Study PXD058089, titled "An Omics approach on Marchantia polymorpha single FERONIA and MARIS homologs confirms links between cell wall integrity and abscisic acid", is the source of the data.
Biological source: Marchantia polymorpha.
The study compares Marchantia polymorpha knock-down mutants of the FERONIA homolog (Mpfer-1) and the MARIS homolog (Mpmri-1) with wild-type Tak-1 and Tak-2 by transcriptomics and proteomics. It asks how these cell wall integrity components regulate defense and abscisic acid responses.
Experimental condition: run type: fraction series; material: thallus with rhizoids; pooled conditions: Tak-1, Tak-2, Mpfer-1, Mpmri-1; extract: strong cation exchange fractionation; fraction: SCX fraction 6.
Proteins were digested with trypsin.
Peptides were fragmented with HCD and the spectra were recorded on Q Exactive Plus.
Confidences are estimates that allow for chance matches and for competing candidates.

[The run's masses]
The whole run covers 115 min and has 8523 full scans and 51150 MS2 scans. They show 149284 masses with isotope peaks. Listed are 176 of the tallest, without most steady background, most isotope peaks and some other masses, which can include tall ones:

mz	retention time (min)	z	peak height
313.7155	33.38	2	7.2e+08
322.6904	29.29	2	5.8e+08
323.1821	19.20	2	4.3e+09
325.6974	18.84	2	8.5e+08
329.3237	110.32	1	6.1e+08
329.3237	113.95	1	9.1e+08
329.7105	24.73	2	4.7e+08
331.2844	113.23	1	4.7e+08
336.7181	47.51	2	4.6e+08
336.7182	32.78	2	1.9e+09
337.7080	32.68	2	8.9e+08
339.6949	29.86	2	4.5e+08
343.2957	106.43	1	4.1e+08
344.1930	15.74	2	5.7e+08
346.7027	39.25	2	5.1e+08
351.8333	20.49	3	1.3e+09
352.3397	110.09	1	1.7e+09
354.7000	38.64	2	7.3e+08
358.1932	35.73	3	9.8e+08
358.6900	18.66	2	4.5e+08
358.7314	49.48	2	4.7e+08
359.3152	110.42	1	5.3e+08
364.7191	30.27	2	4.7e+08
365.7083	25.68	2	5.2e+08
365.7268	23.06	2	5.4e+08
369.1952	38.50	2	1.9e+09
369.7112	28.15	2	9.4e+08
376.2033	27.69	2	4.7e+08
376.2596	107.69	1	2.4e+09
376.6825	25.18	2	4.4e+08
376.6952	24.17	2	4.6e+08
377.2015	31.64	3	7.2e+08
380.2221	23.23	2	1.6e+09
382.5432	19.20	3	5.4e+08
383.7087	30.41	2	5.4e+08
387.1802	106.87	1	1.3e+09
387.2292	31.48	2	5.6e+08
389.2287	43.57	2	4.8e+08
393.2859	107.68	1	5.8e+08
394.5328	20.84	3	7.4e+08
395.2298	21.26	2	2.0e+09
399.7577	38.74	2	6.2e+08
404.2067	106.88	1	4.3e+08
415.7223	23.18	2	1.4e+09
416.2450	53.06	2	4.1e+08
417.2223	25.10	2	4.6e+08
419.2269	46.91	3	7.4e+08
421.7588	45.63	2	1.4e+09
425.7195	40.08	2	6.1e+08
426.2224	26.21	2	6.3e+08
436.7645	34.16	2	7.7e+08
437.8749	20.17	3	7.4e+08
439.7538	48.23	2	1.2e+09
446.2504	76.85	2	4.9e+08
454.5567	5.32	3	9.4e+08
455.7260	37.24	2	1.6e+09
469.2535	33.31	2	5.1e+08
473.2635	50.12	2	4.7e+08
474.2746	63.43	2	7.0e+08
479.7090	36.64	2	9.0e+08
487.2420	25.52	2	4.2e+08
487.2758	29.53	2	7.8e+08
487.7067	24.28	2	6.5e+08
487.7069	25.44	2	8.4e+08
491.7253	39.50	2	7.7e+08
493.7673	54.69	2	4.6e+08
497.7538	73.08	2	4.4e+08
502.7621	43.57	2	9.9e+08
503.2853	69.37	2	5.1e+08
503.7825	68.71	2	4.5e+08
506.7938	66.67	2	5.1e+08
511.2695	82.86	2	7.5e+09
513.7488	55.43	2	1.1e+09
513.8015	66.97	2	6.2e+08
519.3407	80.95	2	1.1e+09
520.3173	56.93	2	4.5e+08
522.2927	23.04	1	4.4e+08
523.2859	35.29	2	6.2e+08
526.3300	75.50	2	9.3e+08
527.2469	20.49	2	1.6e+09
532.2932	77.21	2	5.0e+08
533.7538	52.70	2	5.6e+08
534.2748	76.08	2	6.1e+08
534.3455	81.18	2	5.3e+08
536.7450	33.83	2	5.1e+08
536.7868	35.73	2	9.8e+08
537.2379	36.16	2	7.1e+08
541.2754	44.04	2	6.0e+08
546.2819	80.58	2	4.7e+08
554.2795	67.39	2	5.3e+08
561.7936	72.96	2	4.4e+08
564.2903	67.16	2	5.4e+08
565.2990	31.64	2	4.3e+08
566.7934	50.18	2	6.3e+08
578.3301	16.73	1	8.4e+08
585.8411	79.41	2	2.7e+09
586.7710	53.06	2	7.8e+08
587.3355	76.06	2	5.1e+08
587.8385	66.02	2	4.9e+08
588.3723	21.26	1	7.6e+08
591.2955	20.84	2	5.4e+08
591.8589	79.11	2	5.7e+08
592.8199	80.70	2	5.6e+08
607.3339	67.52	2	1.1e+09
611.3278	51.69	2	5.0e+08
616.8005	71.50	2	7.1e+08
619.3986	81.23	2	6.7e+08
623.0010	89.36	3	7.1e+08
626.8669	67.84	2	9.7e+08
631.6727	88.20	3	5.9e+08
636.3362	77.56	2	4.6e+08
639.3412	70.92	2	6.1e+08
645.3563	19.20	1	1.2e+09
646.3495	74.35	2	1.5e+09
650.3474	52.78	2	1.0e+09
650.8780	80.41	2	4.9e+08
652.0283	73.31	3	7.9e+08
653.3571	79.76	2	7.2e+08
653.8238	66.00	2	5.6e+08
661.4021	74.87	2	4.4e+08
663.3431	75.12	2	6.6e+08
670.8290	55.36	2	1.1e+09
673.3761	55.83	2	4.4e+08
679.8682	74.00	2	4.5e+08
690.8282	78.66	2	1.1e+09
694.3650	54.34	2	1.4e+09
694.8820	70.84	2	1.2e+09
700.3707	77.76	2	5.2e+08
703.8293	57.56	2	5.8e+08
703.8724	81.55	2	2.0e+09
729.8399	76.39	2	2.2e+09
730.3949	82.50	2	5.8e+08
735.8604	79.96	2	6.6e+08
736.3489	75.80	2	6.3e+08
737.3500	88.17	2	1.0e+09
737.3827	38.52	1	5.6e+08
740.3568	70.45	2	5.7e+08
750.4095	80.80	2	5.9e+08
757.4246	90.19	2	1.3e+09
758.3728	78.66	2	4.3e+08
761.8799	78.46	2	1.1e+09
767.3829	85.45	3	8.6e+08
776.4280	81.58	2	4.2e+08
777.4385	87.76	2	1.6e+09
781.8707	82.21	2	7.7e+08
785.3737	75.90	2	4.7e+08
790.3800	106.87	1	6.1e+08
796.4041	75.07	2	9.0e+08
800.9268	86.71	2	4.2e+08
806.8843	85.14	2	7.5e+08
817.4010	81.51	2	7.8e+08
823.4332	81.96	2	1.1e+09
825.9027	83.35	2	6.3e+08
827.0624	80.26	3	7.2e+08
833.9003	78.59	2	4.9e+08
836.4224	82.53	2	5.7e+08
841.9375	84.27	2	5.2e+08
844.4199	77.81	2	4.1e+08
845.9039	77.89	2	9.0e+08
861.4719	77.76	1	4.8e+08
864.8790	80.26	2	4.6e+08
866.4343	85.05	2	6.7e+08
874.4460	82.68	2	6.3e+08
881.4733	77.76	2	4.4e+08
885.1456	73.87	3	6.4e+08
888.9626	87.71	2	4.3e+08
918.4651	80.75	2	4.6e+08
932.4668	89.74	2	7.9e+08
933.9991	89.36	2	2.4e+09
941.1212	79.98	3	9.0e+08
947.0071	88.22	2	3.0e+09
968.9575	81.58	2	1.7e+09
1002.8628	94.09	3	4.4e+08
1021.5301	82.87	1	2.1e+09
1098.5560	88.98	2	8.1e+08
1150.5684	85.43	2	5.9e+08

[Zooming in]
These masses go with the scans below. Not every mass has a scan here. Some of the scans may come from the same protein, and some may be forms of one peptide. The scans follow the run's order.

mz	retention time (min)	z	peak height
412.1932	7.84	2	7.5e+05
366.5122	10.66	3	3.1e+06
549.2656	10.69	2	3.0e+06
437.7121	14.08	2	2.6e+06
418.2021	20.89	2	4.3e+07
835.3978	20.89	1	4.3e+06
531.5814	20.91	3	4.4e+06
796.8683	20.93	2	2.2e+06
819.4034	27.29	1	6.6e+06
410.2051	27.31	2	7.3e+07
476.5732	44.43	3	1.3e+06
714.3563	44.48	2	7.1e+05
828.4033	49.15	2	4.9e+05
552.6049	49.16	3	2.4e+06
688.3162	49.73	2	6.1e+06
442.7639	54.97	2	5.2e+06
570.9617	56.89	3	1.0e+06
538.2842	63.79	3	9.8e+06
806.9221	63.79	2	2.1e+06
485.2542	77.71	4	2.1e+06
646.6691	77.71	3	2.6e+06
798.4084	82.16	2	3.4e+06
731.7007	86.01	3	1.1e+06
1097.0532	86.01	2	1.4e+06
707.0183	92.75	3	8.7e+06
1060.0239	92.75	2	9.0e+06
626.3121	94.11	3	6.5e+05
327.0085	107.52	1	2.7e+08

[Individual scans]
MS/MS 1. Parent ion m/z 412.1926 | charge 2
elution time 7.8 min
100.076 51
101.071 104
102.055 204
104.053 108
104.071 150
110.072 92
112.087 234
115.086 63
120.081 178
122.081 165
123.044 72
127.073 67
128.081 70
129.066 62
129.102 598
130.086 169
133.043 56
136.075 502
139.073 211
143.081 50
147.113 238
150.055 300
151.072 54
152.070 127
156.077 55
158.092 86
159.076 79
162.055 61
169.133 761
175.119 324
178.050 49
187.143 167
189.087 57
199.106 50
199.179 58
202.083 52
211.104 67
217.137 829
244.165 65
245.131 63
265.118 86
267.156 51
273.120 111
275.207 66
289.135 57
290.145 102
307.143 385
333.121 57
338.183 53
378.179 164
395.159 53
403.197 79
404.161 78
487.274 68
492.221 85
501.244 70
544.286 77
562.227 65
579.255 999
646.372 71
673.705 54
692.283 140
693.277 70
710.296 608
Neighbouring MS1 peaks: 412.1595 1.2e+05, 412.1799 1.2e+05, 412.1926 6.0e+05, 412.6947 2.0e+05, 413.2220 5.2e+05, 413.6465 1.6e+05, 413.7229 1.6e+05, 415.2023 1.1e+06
Ion assignments: {"immonium M": 104.05, "y1-H2O": 129.10, "y1-NH3": 130.09, "immonium C(cam)": 133.04, "y1": 147.11, "a2": 217.14, "b2": 245.13, "internal SNA": 273.12, "y2-H2O": 289.14, "y2": 307.14, "internal MSN": 333.12, "y3": 378.18, "internal MSNA": 404.16, "y4": 492.22, "y5-NH3": 562.23, "y5": 579.26, "y6-H2O": 692.28, "y6": 710.30}
Sequence: IMSNAC[Carbamidomethyl]K - near certain, 99%
Protein: SM/Sec1-family protein (AXG93_4831s1540, A0A176WAF1)

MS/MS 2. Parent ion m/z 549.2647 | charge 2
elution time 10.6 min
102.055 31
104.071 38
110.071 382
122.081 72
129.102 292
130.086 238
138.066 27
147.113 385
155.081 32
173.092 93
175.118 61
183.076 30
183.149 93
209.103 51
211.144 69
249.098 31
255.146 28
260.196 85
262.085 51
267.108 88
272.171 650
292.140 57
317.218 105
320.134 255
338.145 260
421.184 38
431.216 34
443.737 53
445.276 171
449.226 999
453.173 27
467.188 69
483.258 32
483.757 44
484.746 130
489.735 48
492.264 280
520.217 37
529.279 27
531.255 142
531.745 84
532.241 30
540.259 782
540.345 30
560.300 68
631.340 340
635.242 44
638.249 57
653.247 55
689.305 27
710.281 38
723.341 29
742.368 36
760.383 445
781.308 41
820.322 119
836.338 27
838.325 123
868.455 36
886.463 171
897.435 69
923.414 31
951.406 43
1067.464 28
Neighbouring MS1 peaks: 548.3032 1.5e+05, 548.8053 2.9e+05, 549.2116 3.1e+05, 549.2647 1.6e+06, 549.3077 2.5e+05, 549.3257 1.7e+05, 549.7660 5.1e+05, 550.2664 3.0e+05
Ion assignments: {"a1": 102.06, "immonium H": 110.07, "y1-H2O": 129.10, "y1-NH3": 130.09, "y1": 147.11, "a2": 173.09, "b2-H2O": 183.08, "internal AH": 209.10, "internal HE-H2O": 249.10, "y2": 260.20, "internal HE": 267.11, "y3": 317.22, "b3-H2O": 320.13, "b3": 338.15, "y5": 445.28, "y9++": 449.23, "internal HEAD": 453.17, "b4": 467.19, "y10++": 484.75, "b5-H2O": 520.22, "precursor-H2O++": 540.26, "y6": 560.30, "y7": 631.34, "b6-H2O": 635.24, "b6": 653.25, "b7": 710.28, "y8-H2O": 742.37, "y8": 760.38, "b8": 781.31, "b9-H2O": 820.32, "b9": 838.33, "y9": 897.44, "a10": 923.41, "b10": 951.41}
Sequence: EAHEADGAGLK - near certain, 99%
Protein: RING-Gid-type domain-containing protein (AXG93_3256s1850, A0A176VJ10)

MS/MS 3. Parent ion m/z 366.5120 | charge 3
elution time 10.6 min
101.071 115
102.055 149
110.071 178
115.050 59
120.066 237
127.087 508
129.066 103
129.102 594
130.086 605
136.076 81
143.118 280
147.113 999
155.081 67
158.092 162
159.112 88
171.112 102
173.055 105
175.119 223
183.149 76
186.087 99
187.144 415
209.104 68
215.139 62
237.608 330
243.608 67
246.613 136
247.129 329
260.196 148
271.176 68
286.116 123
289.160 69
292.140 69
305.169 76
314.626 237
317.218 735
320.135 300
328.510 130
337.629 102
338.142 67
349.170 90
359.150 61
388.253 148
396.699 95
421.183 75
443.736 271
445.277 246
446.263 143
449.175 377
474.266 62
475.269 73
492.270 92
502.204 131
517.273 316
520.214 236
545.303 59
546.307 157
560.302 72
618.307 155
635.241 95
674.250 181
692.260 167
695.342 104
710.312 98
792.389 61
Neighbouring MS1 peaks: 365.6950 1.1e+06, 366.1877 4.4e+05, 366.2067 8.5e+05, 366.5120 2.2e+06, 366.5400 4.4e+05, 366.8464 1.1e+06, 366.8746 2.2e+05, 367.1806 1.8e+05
The same neutral mass as scan 2, in a different charge state and at about the same time. Recurring here: scan 2's b3, y1, y2, y3, y5 and y6.
Ion assignments: {"a1": 102.06, "immonium H": 110.07, "y1-H2O": 129.10, "y1-NH3": 130.09, "y1": 147.11, "y3++": 159.11, "internal GAG": 186.09, "y2": 260.20, "y3": 317.22, "b3-H2O": 320.14, "b3": 338.14, "y4": 388.25, "y5": 445.28, "b4-H2O": 449.18, "b5-H2O": 520.21, "y6": 560.30, "b6-H2O": 635.24, "b7-H2O": 692.26}
Sequence: EAHEADGAGLK - near certain, 99%
Protein: RING-Gid-type domain-containing protein (AXG93_3256s1850, A0A176VJ10)

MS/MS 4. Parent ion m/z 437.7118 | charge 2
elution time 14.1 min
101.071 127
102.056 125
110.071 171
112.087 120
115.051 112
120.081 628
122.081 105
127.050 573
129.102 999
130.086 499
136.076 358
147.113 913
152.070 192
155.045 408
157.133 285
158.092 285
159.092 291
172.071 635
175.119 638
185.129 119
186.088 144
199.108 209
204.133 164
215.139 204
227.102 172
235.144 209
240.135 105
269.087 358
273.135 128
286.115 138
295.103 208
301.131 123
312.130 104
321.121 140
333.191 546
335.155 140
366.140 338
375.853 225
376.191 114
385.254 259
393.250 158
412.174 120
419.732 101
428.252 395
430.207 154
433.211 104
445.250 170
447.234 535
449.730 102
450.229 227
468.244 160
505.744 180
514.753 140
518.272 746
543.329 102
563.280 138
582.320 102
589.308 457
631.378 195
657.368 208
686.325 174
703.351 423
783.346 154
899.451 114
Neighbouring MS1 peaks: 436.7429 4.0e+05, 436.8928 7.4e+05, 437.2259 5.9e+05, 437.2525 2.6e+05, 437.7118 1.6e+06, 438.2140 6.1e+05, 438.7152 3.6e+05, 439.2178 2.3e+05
Ion assignments: {"y1-H2O": 129.10, "y1-NH3": 130.09, "y1": 147.11, "b2-NH3": 155.05, "immonium W": 159.09, "b2": 172.07, "b3-NH3": 269.09, "b3": 286.12, "y2": 333.19, "y3-NH3": 430.21, "y3": 447.23, "y4": 518.27, "y5": 589.31, "y6-NH3": 686.33, "y6": 703.35}
Sequence: GNNAANWK - near certain, 98%
Protein: SM/Sec1-family protein (AXG93_4831s1540, A0A176WAF1)

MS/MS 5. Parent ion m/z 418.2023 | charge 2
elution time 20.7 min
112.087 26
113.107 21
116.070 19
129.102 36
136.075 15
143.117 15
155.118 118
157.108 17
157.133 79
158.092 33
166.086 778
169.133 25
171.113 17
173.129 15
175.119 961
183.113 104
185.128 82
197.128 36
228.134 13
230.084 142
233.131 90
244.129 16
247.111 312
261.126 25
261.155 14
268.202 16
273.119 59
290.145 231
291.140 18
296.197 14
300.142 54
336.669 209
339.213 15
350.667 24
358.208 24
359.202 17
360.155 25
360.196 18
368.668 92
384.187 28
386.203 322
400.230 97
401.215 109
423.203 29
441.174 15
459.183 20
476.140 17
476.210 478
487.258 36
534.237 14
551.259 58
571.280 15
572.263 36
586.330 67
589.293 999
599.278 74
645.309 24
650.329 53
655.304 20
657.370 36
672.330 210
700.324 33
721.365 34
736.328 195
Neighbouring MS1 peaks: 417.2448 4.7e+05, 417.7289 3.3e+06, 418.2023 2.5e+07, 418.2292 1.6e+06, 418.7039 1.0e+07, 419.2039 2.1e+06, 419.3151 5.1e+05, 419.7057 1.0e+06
Ion assignments: {"immonium R-NH3": 112.09, "internal LG-CO": 143.12, "y1-H2O": 157.11, "y1-NH3": 158.09, "internal LG": 171.11, "y1": 175.12, "b2-CH4SO": 183.11, "internal M[Oxidation]L-CO": 233.13, "b2": 247.11, "internal M[Oxidation]L": 261.13, "y2-NH3": 273.12, "y2": 290.15, "b3-CH4SO": 296.20, "y6-CH4SO++": 336.67, "y6-NH3++": 360.16, "b3": 360.20, "y6++": 368.67, "precursor-CH4SO++": 386.20, "y4-NH3": 459.18, "y4": 476.21, "y5-H2O": 571.28, "y5-NH3": 572.26, "y5": 589.29, "y6-CH4SO": 672.33, "y6": 736.33}
Sequence: VM[Oxidation]LGEDR - near certain, 99%
Protein: Uncharacterized protein (MARPO_0082s0060, A0A2R6WK76)

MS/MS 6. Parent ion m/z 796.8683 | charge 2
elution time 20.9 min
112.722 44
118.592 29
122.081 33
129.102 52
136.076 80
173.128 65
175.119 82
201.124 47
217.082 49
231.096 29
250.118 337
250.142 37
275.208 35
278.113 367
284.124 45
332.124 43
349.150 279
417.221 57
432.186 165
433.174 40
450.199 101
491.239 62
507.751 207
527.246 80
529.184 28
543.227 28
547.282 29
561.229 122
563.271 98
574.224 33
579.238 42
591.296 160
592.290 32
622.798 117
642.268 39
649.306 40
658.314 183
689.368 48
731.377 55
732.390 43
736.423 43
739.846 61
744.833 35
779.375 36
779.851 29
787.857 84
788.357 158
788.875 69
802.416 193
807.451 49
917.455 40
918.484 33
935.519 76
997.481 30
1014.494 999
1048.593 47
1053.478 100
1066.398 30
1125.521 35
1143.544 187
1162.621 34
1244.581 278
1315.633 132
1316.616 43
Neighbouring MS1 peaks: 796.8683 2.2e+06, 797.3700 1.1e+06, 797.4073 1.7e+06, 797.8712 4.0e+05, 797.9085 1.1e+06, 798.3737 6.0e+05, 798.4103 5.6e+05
Ion assignments: {"immonium Y": 136.08, "y1": 175.12, "internal TE": 231.10, "a2": 250.12, "b2": 278.11, "internal PDA": 284.12, "b3-NH3": 332.12, "b3": 349.15, "y3": 417.22, "b4-H2O": 432.19, "b4-NH3": 433.17, "b4": 450.20, "y9++": 507.75, "b5-H2O": 561.23, "y10-H2O++": 563.27, "b5": 579.24, "y11++": 622.80, "y12-H2O++": 649.31, "y12++": 658.31, "y6": 731.38, "y13++": 739.85, "precursor-H2O++": 787.86, "precursor-NH3++": 788.36, "y7": 802.42, "y8": 917.46, "y9-NH3": 997.48, "y9": 1014.49, "y10-H2O": 1125.52, "y10": 1143.54, "y11": 1244.58, "y12": 1315.63}
Sequence: NYATEPDAGKENQR - near certain, 99%
Protein: Uncharacterized protein (AXG93_1217s1190, A0A176VT34)
Another precursor seems to contribute: SENTNLQASSSTVKK (2+), giving b2 217.08, y2 275.21, y7 736.42, y8 807.45, y9 935.52, y10 1048.59

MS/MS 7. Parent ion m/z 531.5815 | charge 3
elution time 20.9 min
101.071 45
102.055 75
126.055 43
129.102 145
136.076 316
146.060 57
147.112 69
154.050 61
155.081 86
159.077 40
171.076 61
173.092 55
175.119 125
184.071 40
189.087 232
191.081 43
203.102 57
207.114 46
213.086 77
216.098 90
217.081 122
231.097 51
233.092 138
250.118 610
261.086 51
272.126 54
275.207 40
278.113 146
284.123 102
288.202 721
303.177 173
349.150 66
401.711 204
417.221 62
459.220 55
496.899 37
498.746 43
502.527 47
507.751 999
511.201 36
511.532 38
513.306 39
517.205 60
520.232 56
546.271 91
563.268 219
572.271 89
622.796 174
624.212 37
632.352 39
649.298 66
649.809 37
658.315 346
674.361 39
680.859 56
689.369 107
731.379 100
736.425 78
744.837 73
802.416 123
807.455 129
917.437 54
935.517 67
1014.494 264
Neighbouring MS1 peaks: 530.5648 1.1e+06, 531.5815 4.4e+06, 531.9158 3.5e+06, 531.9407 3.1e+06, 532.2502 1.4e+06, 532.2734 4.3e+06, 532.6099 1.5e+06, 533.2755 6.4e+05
Same neutral mass as scan 6, in a different charge state and at about the same time. The peaks in common include that scan's y3, y6, y7, y8, y9, y9++, y11++ and y12++.
Ion assignments: {"immonium Q": 101.07, "immonium E": 102.06, "immonium Y": 136.08, "internal AT-H2O": 155.08, "internal AT": 173.09, "y1": 175.12, "internal TE-CO": 203.10, "internal PD": 213.09, "internal TE": 231.10, "a2": 250.12, "b2-NH3": 261.09, "b2": 278.11, "internal PDA": 284.12, "y2": 303.18, "b3": 349.15, "y7++": 401.71, "y3": 417.22, "y8++": 459.22, "y9-H2O++": 498.75, "y9++": 507.75, "y10-H2O++": 563.27, "y10++": 572.27, "y11++": 622.80, "y12++": 658.32, "y5": 674.36, "y6": 731.38, "y7": 802.42, "y8": 917.44, "y9": 1014.49}
Sequence: NYATEPDAGKENQR - near certain, 99%
Protein: Uncharacterized protein (AXG93_1217s1190, A0A176VT34)

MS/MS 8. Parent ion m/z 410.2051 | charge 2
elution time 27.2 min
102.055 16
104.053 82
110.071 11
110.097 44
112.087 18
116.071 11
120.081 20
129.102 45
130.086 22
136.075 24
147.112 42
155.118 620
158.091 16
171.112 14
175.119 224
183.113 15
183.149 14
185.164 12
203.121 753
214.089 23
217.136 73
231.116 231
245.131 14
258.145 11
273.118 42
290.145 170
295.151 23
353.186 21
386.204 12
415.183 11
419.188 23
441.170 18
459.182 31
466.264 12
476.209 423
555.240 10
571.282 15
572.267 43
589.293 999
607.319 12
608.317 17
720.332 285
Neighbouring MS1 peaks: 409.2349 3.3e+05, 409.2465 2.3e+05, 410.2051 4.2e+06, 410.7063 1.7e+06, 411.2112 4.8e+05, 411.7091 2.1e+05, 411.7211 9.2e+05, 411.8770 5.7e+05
Compared with scan 5, this peptide measures about 15.99 Da lighter. Shared peaks include scan 5's y1, y2, y4 and y5. Shifted by that mass: that scan's b2 to 231.12, y6 to 720.33.
Ion assignments: {"immonium E": 102.06, "immonium M": 104.05, "immonium R-NH3": 112.09, "y1-NH3": 158.09, "internal LG": 171.11, "y1": 175.12, "a2": 203.12, "internal ML-CO": 217.14, "b2": 231.12, "internal ML": 245.13, "y2-NH3": 273.12, "y2": 290.15, "y5++": 295.15, "internal LGED": 415.18, "y3": 419.19, "y4-NH3": 459.18, "y4": 476.21, "y5-H2O": 571.28, "y5-NH3": 572.27, "y5": 589.29, "y6": 720.33}
Sequence: VMLGEDR - near certain, 99%
Protein: Uncharacterized protein (MARPO_0082s0060, A0A2R6WK76)

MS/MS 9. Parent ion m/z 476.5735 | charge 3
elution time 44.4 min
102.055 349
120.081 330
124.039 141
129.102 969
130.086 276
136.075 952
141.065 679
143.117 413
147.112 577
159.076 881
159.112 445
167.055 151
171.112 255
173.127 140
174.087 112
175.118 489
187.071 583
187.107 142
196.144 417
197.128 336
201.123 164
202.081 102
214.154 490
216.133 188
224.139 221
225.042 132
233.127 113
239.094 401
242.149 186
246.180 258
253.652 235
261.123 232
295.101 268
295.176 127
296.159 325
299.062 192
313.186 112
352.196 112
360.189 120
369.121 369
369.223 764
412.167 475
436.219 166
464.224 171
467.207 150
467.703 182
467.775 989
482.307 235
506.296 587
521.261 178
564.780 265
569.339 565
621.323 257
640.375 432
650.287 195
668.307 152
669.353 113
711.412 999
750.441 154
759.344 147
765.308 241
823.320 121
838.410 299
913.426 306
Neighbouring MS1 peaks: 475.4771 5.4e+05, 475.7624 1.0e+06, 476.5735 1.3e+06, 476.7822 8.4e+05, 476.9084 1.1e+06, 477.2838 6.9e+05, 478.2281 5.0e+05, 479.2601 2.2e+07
Ion assignments: {"immonium E": 102.06, "y1-H2O": 129.10, "y1-NH3": 130.09, "immonium Y": 136.08, "y1": 147.11, "a2": 159.08, "b2": 187.07, "y2": 246.18, "y4++": 253.65, "internal PYV": 360.19, "y4": 506.30, "y8++": 521.26, "y9++": 564.78, "y10++": 621.32, "y5": 669.35, "b7": 759.34, "y7": 913.43}
Sequence: GELSKDEYPYVK - near certain, 99%
Protein: SM/Sec1-family protein (AXG93_4831s1540, A0A176WAF1)

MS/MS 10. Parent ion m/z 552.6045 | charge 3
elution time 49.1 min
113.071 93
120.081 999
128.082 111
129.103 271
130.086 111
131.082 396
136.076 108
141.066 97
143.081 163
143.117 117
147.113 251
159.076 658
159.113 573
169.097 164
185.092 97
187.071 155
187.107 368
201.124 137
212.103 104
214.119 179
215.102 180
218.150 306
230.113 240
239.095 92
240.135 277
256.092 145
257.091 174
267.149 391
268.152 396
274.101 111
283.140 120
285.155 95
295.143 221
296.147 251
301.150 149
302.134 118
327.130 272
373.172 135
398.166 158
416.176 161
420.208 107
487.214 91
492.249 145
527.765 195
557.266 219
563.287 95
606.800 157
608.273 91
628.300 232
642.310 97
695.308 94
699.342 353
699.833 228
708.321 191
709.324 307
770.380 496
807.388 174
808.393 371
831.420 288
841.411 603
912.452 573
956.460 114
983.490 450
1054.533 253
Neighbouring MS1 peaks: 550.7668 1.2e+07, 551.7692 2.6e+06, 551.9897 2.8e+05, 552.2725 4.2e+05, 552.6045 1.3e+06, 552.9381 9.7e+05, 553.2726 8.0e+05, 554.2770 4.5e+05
Ion assignments: {"y1-H2O": 129.10, "y1-NH3": 130.09, "a2": 131.08, "b2-H2O": 141.07, "internal AA": 143.08, "y1": 147.11, "b2": 159.08, "internal SV-CO": 159.11, "internal SV-H2O": 169.10, "internal DA": 187.07, "internal SV": 187.11, "y2-NH3": 201.12, "internal ASA-H2O": 212.10, "internal AAA": 214.12, "internal VD": 215.10, "y2": 218.15, "internal ASA": 230.11, "b3-H2O": 240.14, "internal DAS-H2O": 256.09, "internal DAS": 274.10, "internal AAAA": 285.16, "internal ASAA": 301.15, "internal SVD": 302.13, "b4": 373.17, "y4": 420.21, "y11++": 492.25, "y12++": 527.77, "y5": 557.27, "y13++": 563.29, "y14++": 606.80, "y6": 628.30, "y15++": 642.31, "y7": 699.34, "y16++": 699.83, "y8": 770.38, "y9": 841.41, "y10": 912.45, "y11": 983.49, "y12": 1054.53}
Sequence: ASVDASAAAAAAAAHSDAK - near certain, 99%
Protein: Uncharacterized protein (AXG93_1217s1190, A0A176VT34)

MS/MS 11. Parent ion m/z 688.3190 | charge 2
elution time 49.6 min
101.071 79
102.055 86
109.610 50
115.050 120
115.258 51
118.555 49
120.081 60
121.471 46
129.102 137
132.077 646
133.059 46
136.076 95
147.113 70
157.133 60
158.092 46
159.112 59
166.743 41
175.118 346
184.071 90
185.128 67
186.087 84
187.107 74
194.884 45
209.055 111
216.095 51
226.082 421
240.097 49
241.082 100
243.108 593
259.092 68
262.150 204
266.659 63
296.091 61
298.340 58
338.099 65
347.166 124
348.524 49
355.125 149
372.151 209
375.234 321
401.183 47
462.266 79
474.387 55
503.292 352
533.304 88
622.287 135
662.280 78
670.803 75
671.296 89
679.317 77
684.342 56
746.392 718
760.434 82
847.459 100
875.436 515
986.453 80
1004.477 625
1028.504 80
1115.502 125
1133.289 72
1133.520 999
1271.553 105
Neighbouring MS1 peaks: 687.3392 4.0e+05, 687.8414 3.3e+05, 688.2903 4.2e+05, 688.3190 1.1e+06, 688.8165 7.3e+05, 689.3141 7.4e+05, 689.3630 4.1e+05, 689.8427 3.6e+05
Ion assignments: {"immonium Q": 101.07, "immonium E": 102.06, "y1-NH3": 158.09, "y1": 175.12, "b2-NH3": 226.08, "internal EE-H2O": 241.08, "b2": 243.11, "internal EE": 259.09, "y2": 262.15, "b3-NH3": 355.13, "b3": 372.15, "y3": 375.23, "y4": 503.29, "y10-H2O++": 622.29, "y6": 746.39, "y7": 875.44, "y8": 1004.48, "y9-H2O": 1115.50, "y9": 1133.52}
Sequence: NQEEEGWQLSR - near certain, 99%
Protein: SM/Sec1-family protein (AXG93_4831s1540, A0A176WAF1)
Another precursor seems to contribute: SVSANASNIASTVR (2+), giving b2 187.11, y4 462.27, y5 533.30, y7 760.43, y8 847.46

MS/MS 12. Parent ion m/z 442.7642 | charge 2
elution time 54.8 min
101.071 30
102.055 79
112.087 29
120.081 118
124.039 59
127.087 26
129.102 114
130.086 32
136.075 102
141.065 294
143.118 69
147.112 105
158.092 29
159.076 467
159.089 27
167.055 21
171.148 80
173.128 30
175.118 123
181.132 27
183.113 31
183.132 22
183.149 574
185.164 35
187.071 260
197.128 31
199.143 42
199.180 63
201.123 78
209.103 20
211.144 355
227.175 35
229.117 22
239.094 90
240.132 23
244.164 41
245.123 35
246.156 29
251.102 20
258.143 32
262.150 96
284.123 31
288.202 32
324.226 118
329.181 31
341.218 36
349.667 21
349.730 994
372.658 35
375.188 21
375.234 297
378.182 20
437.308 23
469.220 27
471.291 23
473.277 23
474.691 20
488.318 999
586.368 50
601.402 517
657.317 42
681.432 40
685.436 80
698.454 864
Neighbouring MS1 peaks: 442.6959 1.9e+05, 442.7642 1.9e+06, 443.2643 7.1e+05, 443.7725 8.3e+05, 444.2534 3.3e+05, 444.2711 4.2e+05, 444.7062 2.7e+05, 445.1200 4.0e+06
Ion assignments: {"immonium E": 102.06, "immonium R-NH3": 112.09, "y1-NH3": 158.09, "a2": 159.08, "internal LS-CO": 173.13, "y1": 175.12, "internal LS-H2O": 183.11, "internal PL-CO": 183.15, "b2": 187.07, "internal LL-CO": 199.18, "internal LS": 201.12, "internal PL": 211.14, "internal LL": 227.18, "y2-NH3": 245.12, "y2": 262.15, "b3": 284.12, "internal PLL": 324.23, "y6-NH3++": 341.22, "y6++": 349.73, "y3": 375.23, "internal PLLL": 437.31, "y4-NH3": 471.29, "y4": 488.32, "y5": 601.40, "y6-NH3": 681.43, "y6": 698.45}
Sequence: GEPLLLSR - near certain, 99%
Protein: SM/Sec1-family protein (AXG93_4831s1540, A0A176WAF1)

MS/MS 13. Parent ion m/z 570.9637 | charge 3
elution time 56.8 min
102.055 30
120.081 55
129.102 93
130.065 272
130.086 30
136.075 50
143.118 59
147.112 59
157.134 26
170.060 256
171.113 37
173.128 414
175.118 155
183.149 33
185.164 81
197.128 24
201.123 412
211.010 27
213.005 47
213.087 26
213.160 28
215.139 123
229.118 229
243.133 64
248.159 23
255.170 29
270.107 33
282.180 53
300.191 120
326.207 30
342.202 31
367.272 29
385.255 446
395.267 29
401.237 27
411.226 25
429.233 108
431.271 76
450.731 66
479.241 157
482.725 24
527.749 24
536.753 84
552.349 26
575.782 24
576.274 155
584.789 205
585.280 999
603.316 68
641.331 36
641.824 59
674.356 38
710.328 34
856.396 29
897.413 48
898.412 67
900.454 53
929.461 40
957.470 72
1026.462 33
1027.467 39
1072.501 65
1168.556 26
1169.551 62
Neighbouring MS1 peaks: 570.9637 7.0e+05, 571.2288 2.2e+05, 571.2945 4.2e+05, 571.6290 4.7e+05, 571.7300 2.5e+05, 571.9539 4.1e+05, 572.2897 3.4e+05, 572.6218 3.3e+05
Ion assignments: {"immonium E": 102.06, "a2": 173.13, "y1": 175.12, "internal LV-CO": 185.16, "b2": 201.12, "internal PN[Deamidated]": 213.09, "internal LV": 213.16, "internal EI-CO": 215.14, "internal VE": 229.12, "internal EI": 243.13, "internal PN[Deamidated]G": 270.11, "b3-H2O": 282.18, "b3": 300.19, "internal LVE": 342.20, "a4": 401.24, "b4-H2O": 411.23, "b4": 429.23, "y3": 431.27, "y8++": 450.73, "y9++": 479.24, "y10-H2O++": 527.75, "y10++": 536.75, "y11-H2O++": 576.27, "y11++": 585.28, "y5": 603.32, "y12++": 641.82, "y6": 674.36, "y8": 900.45, "y9": 957.47, "y10": 1072.50, "y11": 1169.55}
Sequence: SLVEIPN[Deamidated]GPEAGDQKR - very likely, 90%
Protein: RING-Gid-type domain-containing protein (AXG93_3256s1850, A0A176VJ10)

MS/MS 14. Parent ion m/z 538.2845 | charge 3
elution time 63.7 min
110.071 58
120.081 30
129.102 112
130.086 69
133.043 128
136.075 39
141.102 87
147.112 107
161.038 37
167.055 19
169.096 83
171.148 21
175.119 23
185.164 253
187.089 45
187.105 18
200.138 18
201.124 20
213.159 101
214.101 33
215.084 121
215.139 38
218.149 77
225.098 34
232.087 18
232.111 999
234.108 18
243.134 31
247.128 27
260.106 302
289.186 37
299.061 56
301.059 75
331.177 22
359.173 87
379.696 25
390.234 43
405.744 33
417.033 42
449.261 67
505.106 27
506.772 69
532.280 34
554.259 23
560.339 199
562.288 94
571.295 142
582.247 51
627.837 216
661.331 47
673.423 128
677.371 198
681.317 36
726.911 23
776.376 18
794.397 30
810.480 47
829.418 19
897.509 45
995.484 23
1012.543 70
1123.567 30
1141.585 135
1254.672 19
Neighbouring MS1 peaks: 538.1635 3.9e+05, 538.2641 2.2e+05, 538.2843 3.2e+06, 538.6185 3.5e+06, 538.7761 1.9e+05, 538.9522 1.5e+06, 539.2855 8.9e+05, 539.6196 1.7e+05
Ion assignments: {"immonium H": 110.07, "y1-H2O": 129.10, "y1-NH3": 130.09, "a1": 133.04, "y1": 147.11, "internal VI-CO": 185.16, "y4-NH3++": 187.11, "y2-H2O": 200.14, "y2-NH3": 201.12, "internal VI": 213.16, "internal LT": 215.14, "y2": 218.15, "internal SH": 225.10, "a2": 232.11, "internal IE": 243.13, "b2": 260.11, "y3": 289.19, "a3": 331.18, "b3": 359.17, "y4": 390.23, "y8++": 405.74, "y9++": 449.26, "y10++": 506.77, "precursor-H2O+++": 532.28, "y6": 560.34, "y11-H2O++": 562.29, "y11++": 571.30, "y12++": 627.84, "y7": 673.42, "y13++": 677.37, "y14++": 726.91, "y8": 810.48, "y9": 897.51, "y10": 1012.54, "y11-H2O": 1123.57, "y11": 1141.59, "y12": 1254.67}
Sequence: C[Carbamidomethyl]VVIEDSHIGLTAAK - near certain, 99%
Protein: Uncharacterized protein (MARPO_0082s0060, A0A2R6WK76)

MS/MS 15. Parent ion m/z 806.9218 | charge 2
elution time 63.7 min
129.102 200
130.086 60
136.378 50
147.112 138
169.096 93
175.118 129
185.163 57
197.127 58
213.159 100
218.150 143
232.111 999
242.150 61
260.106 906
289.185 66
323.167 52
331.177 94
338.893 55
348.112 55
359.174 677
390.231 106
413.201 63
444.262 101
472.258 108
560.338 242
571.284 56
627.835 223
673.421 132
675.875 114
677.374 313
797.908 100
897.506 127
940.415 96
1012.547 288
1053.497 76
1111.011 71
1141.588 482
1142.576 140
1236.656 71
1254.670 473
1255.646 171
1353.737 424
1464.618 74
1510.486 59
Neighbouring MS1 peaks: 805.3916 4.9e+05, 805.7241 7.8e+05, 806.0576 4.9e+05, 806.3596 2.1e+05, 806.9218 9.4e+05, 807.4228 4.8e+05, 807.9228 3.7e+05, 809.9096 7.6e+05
The same neutral mass as scan 14, in a different charge state and at about the same time. Shared peaks include scan 14's y6, y7, y9, y10, y11, y12, y12++ and y13++.
Ion assignments: {"y1-H2O": 129.10, "y1-NH3": 130.09, "y1": 147.11, "internal VI-CO": 185.16, "internal VI": 213.16, "y2": 218.15, "a2": 232.11, "b2": 260.11, "y3": 289.19, "a3": 331.18, "b3": 359.17, "y4": 390.23, "a4": 444.26, "b4": 472.26, "y6": 560.34, "y12++": 627.84, "y7": 673.42, "y13++": 677.37, "precursor-H2O++": 797.91, "y9": 897.51, "b8": 940.42, "y10": 1012.55, "b9": 1053.50, "y11": 1141.59, "y12-H2O": 1236.66, "y12": 1254.67, "y13": 1353.74}
Sequence: C[Carbamidomethyl]VVIEDSHIGLTAAK - near certain, 99%
Protein: Uncharacterized protein (MARPO_0082s0060, A0A2R6WK76)

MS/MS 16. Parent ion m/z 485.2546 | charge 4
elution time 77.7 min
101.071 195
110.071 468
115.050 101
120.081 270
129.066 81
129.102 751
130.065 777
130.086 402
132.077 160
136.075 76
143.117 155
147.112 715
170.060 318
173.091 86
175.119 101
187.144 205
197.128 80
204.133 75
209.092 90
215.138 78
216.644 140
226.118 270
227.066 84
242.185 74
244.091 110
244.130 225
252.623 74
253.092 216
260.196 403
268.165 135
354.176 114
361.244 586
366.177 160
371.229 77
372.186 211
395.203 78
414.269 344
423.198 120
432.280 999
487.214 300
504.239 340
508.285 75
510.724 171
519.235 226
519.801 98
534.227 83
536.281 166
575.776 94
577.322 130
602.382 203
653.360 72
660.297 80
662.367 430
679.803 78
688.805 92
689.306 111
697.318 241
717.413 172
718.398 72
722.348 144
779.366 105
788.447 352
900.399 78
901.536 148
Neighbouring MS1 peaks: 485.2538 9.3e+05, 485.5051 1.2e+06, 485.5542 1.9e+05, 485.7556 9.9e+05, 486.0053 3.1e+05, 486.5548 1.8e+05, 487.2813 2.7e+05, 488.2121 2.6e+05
Ion assignments: {"immonium Q": 101.07, "immonium H": 110.07, "y1-H2O": 129.10, "y1-NH3": 130.09, "y1": 147.11, "internal AT": 173.09, "internal TL-CO": 187.14, "internal TL-H2O": 197.13, "internal TL": 215.14, "y4++": 216.64, "b2-H2O": 226.12, "y2-H2O": 242.19, "internal QD": 244.09, "b2": 244.13, "internal DH": 253.09, "y2": 260.20, "b3-H2O": 354.18, "y3": 361.24, "internal LDH": 366.18, "b3": 372.19, "y4-H2O": 414.27, "internal GLDH": 423.20, "y4": 432.28, "b4": 487.21, "b9-NH3++": 510.72, "b9++": 519.24, "y10++": 519.80, "b10++": 575.78, "y6": 602.38, "y13-H2O++": 653.36, "b12-NH3++": 660.30, "y13++": 662.37, "b13-NH3++": 688.81, "b13-NH3++ M+1": 689.31, "b13++": 697.32, "y7": 717.41, "y8": 788.45, "b8": 900.40, "y9": 901.54}
Sequence: DKQDQGLDHIADGLATLK - near certain, 99%
Protein: t-SNARE coiled-coil homology domain-containing protein (AXG93_3137s1130, A0A176W4U5)

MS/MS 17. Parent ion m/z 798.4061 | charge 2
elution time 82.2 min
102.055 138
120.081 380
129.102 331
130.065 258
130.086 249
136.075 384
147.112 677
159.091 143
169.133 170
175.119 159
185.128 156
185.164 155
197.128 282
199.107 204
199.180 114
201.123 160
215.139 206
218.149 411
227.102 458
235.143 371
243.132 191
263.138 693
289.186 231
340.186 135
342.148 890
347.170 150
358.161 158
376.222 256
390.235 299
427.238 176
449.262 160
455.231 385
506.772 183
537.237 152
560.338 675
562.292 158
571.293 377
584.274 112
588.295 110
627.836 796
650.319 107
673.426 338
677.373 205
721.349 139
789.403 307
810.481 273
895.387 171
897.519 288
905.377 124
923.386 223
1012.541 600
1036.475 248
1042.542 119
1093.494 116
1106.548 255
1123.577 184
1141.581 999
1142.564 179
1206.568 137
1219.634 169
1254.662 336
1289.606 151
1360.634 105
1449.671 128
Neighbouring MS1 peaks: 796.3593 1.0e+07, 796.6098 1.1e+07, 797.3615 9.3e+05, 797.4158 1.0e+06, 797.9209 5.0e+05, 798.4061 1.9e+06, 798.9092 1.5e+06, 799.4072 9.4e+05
Against scan 15, the neutral mass is about 17.03 Da lighter. Recurring here: that scan's y6, y7, y9, y10, y11, y12, y12++ and y13++. Moved by the same mass: that scan's b3 to 342.15, b4 to 455.23, b8 to 923.39, b9 to 1036.48.
Ion assignments: {"immonium E": 102.06, "y1-H2O": 129.10, "y1-NH3": 130.09, "y1": 147.11, "internal LT-H2O": 197.13, "y2-NH3": 201.12, "internal LT": 215.14, "y2": 218.15, "internal IE": 243.13, "y3": 289.19, "b3": 342.15, "internal IED": 358.16, "y4": 390.24, "a4": 427.24, "y9++": 449.26, "b4": 455.23, "y10++": 506.77, "y6": 560.34, "y11-H2O++": 562.29, "y11++": 571.29, "b5": 584.27, "y12++": 627.84, "y7": 673.43, "y13++": 677.37, "precursor-H2O++": 789.40, "y8": 810.48, "y9": 897.52, "b8-H2O": 905.38, "b8": 923.39, "y10": 1012.54, "b9": 1036.48, "b10": 1093.49, "y11-H2O": 1123.58, "y11": 1141.58, "b11": 1206.57, "y12": 1254.66, "b12-H2O": 1289.61}
Sequence: C[Pyro-carbamidomethyl]VVIEDSHIGLTAAK - likely, 75%; something else - long shot, 25%
Protein: Uncharacterized protein (MARPO_0082s0060, A0A2R6WK76), if the peptide is right

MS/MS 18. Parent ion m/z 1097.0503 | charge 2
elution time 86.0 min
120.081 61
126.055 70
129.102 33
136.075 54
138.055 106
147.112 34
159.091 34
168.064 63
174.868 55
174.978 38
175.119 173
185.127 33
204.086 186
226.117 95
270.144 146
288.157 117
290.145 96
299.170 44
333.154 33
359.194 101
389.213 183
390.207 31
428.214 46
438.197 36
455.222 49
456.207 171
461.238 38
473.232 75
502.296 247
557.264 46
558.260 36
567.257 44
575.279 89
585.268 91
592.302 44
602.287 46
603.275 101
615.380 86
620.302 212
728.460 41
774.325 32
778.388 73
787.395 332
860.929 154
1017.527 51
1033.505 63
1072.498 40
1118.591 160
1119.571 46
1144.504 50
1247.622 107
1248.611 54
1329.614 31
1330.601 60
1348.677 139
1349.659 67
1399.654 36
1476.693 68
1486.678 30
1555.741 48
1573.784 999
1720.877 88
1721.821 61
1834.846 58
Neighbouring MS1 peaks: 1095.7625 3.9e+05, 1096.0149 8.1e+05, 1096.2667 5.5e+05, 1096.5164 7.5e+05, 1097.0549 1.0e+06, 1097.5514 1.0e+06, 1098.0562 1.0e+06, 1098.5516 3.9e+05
Ion assignments: {"immonium F": 120.08, "y1": 175.12, "internal LA": 185.13, "internal PQ": 226.12, "b3-H2O": 270.14, "b3": 288.16, "y2": 290.15, "internal LAN": 299.17, "internal ANF": 333.15, "b4": 359.19, "y3": 389.21, "b5-H2O": 455.22, "b5-NH3": 456.21, "b5": 473.23, "y4": 502.30, "a6": 592.30, "b6-H2O": 602.29, "b6-NH3": 603.28, "y5": 615.38, "b6": 620.30, "y6": 728.46, "y13-H2O++": 778.39, "y13++": 787.40, "y14++": 860.93, "y8": 1017.53, "y9": 1118.59, "y10": 1247.62, "y11": 1348.68, "y13": 1573.78}
Sequence: SSLANFPQTETC[Carbamidomethyl]ELIIVDR - near certain, 99%
Protein: SM/Sec1-family protein (AXG93_4831s1540, A0A176WAF1)

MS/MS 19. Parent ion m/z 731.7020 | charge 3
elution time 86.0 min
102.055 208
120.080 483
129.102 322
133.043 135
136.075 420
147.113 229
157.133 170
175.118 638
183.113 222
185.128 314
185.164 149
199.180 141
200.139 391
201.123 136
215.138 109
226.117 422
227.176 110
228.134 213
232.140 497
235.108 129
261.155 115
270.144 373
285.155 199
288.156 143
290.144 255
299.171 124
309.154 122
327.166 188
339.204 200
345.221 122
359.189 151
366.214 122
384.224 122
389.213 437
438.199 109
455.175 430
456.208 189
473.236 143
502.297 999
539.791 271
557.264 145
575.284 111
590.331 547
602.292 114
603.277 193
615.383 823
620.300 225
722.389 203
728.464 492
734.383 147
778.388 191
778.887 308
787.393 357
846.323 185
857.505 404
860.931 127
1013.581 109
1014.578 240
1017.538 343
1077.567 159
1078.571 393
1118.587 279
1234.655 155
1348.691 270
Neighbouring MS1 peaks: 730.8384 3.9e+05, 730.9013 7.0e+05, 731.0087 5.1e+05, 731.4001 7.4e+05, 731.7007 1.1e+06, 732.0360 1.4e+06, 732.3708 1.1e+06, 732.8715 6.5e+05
Same neutral mass as scan 18, in a different charge state and at about the same time. Recurring here: scan 18's y4, y5, y6, y8, y9, y11, y13++ and y14++.
Ion assignments: {"immonium E": 102.06, "immonium F": 120.08, "immonium C(cam)": 133.04, "internal LA-CO": 157.13, "y1": 175.12, "internal SL-H2O": 183.11, "internal LA": 185.13, "internal LI-CO": 199.18, "internal SL": 201.12, "internal PQ": 226.12, "internal LI": 227.18, "b3-H2O": 270.14, "b3": 288.16, "y2": 290.14, "internal LAN": 299.17, "internal PQT-H2O": 309.15, "internal PQT": 327.17, "b4": 359.19, "y3": 389.21, "b5-NH3": 456.21, "b5": 473.24, "y4": 502.30, "b6-H2O": 602.29, "b6-NH3": 603.28, "y5": 615.38, "b6": 620.30, "y6": 728.46, "y13-H2O++": 778.39, "y13-NH3++": 778.89, "y13++": 787.39, "y7": 857.51, "y14++": 860.93, "y8": 1017.54, "y9": 1118.59, "y11": 1348.69}
Sequence: SSLANFPQTETC[Carbamidomethyl]ELIIVDR - near certain, 99%
Protein: SM/Sec1-family protein (AXG93_4831s1540, A0A176WAF1)

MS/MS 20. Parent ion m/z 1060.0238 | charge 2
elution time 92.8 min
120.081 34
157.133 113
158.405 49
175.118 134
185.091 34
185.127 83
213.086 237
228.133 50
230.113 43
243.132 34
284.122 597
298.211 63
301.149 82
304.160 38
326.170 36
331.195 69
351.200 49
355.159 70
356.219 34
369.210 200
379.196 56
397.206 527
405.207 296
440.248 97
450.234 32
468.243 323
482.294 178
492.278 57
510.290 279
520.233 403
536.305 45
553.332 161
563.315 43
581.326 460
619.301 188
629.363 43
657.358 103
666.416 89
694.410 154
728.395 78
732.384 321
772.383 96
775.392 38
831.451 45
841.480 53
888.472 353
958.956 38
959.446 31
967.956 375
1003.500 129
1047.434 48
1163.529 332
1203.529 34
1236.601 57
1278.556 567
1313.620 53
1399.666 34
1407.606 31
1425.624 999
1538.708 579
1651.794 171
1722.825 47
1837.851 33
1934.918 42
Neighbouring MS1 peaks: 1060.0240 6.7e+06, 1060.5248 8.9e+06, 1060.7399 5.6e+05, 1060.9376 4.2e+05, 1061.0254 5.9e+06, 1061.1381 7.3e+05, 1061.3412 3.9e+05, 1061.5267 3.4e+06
Ion assignments: {"immonium F": 120.08, "a2": 157.13, "y1": 175.12, "internal PD-CO": 185.09, "b2": 185.13, "internal PD": 213.09, "internal PDA": 284.12, "internal ALL": 298.21, "y2": 304.16, "internal LPD": 326.17, "a4": 369.21, "b4-H2O": 379.20, "b4": 397.21, "y3": 405.21, "a5": 440.25, "b5-H2O": 450.23, "b5": 468.24, "internal PDALL": 510.29, "y4": 520.23, "a6": 553.33, "b6-H2O": 563.32, "b6": 581.33, "y5": 619.30, "internal PDALLF": 657.36, "a7": 666.42, "b7": 694.41, "y6": 732.38, "y7": 831.45, "b8": 841.48, "y8": 888.47, "y17-H2O++": 958.96, "y17-NH3++": 959.45, "y17++": 967.96, "y9": 1003.50, "y10": 1163.53, "y11": 1278.56, "y12-H2O": 1407.61, "y12": 1425.62, "y13": 1538.71, "y14": 1651.79, "y15": 1722.83, "y16": 1837.85, "y17": 1934.92}
Sequence: ALPDALLFDC[Carbamidomethyl]DGVLVDTER - near certain, 99%
Protein: Uncharacterized protein (MARPO_0082s0060, A0A2R6WK76)

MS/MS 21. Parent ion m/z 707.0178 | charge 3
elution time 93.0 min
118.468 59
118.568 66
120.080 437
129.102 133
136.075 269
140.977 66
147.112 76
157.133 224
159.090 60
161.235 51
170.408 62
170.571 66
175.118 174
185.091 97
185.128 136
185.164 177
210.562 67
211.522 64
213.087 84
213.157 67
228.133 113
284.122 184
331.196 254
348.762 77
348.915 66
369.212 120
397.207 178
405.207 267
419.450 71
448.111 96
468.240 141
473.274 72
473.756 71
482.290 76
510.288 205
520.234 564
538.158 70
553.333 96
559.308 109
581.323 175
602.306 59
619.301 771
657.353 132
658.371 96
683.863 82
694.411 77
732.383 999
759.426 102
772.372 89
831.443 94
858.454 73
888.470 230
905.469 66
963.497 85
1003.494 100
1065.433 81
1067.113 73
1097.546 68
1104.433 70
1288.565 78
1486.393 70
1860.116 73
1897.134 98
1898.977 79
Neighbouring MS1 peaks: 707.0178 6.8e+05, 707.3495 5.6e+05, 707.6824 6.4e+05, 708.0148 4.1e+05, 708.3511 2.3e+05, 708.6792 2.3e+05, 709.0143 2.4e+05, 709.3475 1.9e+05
The same neutral mass as scan 20, in a different charge state and at about the same time. Shared peaks include that scan's y1, y3, y4, y5, y6, y7, y8 and y9.
Ion assignments: {"immonium F": 120.08, "a2": 157.13, "y1": 175.12, "internal PD-CO": 185.09, "b2": 185.13, "internal VL-CO": 185.16, "internal PD": 213.09, "internal VL": 213.16, "internal PDA": 284.12, "a4": 369.21, "b4": 397.21, "y3": 405.21, "internal DC[Carbamidomethyl]DG": 448.11, "b5": 468.24, "internal PDALL": 510.29, "y4": 520.23, "internal FDC[Carbamidomethyl]D": 538.16, "a6": 553.33, "b6": 581.32, "y5": 619.30, "internal PDALLF": 657.35, "b7": 694.41, "y6": 732.38, "y7": 831.44, "y8": 888.47, "y9": 1003.49, "b12": 1288.57}
Sequence: ALPDALLFDC[Carbamidomethyl]DGVLVDTER - near certain, 99%
Protein: Uncharacterized protein (MARPO_0082s0060, A0A2R6WK76)

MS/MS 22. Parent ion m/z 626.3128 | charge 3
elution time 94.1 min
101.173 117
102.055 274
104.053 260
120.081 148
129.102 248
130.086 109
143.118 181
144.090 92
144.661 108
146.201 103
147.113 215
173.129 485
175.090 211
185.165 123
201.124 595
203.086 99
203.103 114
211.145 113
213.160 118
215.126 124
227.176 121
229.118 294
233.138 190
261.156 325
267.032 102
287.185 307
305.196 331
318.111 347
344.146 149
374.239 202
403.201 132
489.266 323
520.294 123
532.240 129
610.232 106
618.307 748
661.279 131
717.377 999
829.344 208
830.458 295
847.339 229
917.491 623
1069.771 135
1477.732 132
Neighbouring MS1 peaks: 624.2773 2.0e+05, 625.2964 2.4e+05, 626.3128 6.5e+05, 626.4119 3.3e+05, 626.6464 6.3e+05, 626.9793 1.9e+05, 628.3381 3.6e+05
Ion assignments: {"immonium E": 102.06, "immonium M": 104.05, "y1-H2O": 129.10, "y1-NH3": 130.09, "y1": 147.11, "internal IS-CO": 173.13, "a2": 175.09, "internal LV-CO": 185.17, "internal IS": 201.12, "b2": 203.09, "internal LV": 213.16, "internal DI": 229.12, "y2": 261.16, "b3": 318.11, "internal VED": 344.15, "y3": 374.24, "y4": 489.27, "b5": 532.24, "y5": 618.31, "b6": 661.28, "y6": 717.38, "b8-H2O": 829.34, "y7": 830.46, "b8": 847.34, "y8": 917.49}
Sequence: MADITEEGISLVEDLNK - near certain, 99%
Protein: SM/Sec1-family protein (AXG93_4831s1540, A0A176WAF1)

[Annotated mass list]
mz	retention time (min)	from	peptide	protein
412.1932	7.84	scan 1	IMSNAC[Carbamidomethyl]K	SM/Sec1-family protein (A0A176WAF1)
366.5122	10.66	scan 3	EAHEADGAGLK	RING-Gid-type domain-containing protein (A0A176VJ10)
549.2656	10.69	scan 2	EAHEADGAGLK	RING-Gid-type domain-containing protein (A0A176VJ10)
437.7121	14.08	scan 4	GNNAANWK	SM/Sec1-family protein (A0A176WAF1)
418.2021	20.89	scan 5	VM[Oxidation]LGEDR	Uncharacterized protein (A0A2R6WK76)
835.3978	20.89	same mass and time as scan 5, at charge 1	VM[Oxidation]LGEDR	Uncharacterized protein (A0A2R6WK76)
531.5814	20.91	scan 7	NYATEPDAGKENQR	Uncharacterized protein (A0A176VT34)
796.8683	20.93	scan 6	NYATEPDAGKENQR	Uncharacterized protein (A0A176VT34)
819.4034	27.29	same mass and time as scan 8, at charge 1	VMLGEDR	Uncharacterized protein (A0A2R6WK76)
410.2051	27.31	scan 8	VMLGEDR	Uncharacterized protein (A0A2R6WK76)
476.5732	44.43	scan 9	GELSKDEYPYVK	SM/Sec1-family protein (A0A176WAF1)
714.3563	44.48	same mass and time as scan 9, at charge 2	GELSKDEYPYVK	SM/Sec1-family protein (A0A176WAF1)
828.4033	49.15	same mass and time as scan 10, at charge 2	ASVDASAAAAAAAAHSDAK	Uncharacterized protein (A0A176VT34)
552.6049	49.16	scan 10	ASVDASAAAAAAAAHSDAK	Uncharacterized protein (A0A176VT34)
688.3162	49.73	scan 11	NQEEEGWQLSR	SM/Sec1-family protein (A0A176WAF1)
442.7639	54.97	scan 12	GEPLLLSR	SM/Sec1-family protein (A0A176WAF1)
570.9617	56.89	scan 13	SLVEIPN[Deamidated]GPEAGDQKR	RING-Gid-type domain-containing protein (A0A176VJ10)
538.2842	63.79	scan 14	C[Carbamidomethyl]VVIEDSHIGLTAAK	Uncharacterized protein (A0A2R6WK76)
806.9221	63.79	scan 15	C[Carbamidomethyl]VVIEDSHIGLTAAK	Uncharacterized protein (A0A2R6WK76)
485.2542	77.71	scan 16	DKQDQGLDHIADGLATLK	t-SNARE coiled-coil homology domain-containing protein (A0A176W4U5)
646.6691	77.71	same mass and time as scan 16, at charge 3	DKQDQGLDHIADGLATLK	t-SNARE coiled-coil homology domain-containing protein (A0A176W4U5)
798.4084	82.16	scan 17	C[Pyro-carbamidomethyl]VVIEDSHIGLTAAK (uncertain)	Uncharacterized protein (A0A2R6WK76), if the peptide is right
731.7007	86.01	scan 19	SSLANFPQTETC[Carbamidomethyl]ELIIVDR	SM/Sec1-family protein (A0A176WAF1)
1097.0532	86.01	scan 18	SSLANFPQTETC[Carbamidomethyl]ELIIVDR	SM/Sec1-family protein (A0A176WAF1)
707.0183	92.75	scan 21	ALPDALLFDC[Carbamidomethyl]DGVLVDTER	Uncharacterized protein (A0A2R6WK76)
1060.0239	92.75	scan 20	ALPDALLFDC[Carbamidomethyl]DGVLVDTER	Uncharacterized protein (A0A2R6WK76)
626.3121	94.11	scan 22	MADITEEGISLVEDLNK	SM/Sec1-family protein (A0A176WAF1)
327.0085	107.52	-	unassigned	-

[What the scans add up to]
- Scans 1, 4, 9, 11, 12, 18, 19 and 22: 7 peptides of SM/Sec1-family protein (AXG93_4831s1540, A0A176WAF1). These scans cover residues 34-41, 52-75, 131-138, 242-260, 504-514 and 529-540 of its 663 residues.
- Scans 2, 3 and 13: 2 peptides of RING-Gid-type domain-containing protein (AXG93_3256s1850, A0A176VJ10). These scans cover residues 41-56 and 138-148 of its 394 residues.
- Scans 5, 8, 14, 15, 20 and 21: 3 peptides of Uncharacterized protein (MARPO_0082s0060, A0A2R6WK76). These scans cover residues 77-95, 214-220 and 256-270 of its 324 residues. Scan 17 may belong here too.
- Scans 6, 7 and 10: 2 peptides of Uncharacterized protein (AXG93_1217s1190, A0A176VT34). These scans cover residues 398-416 and 447-460 of its 470 residues.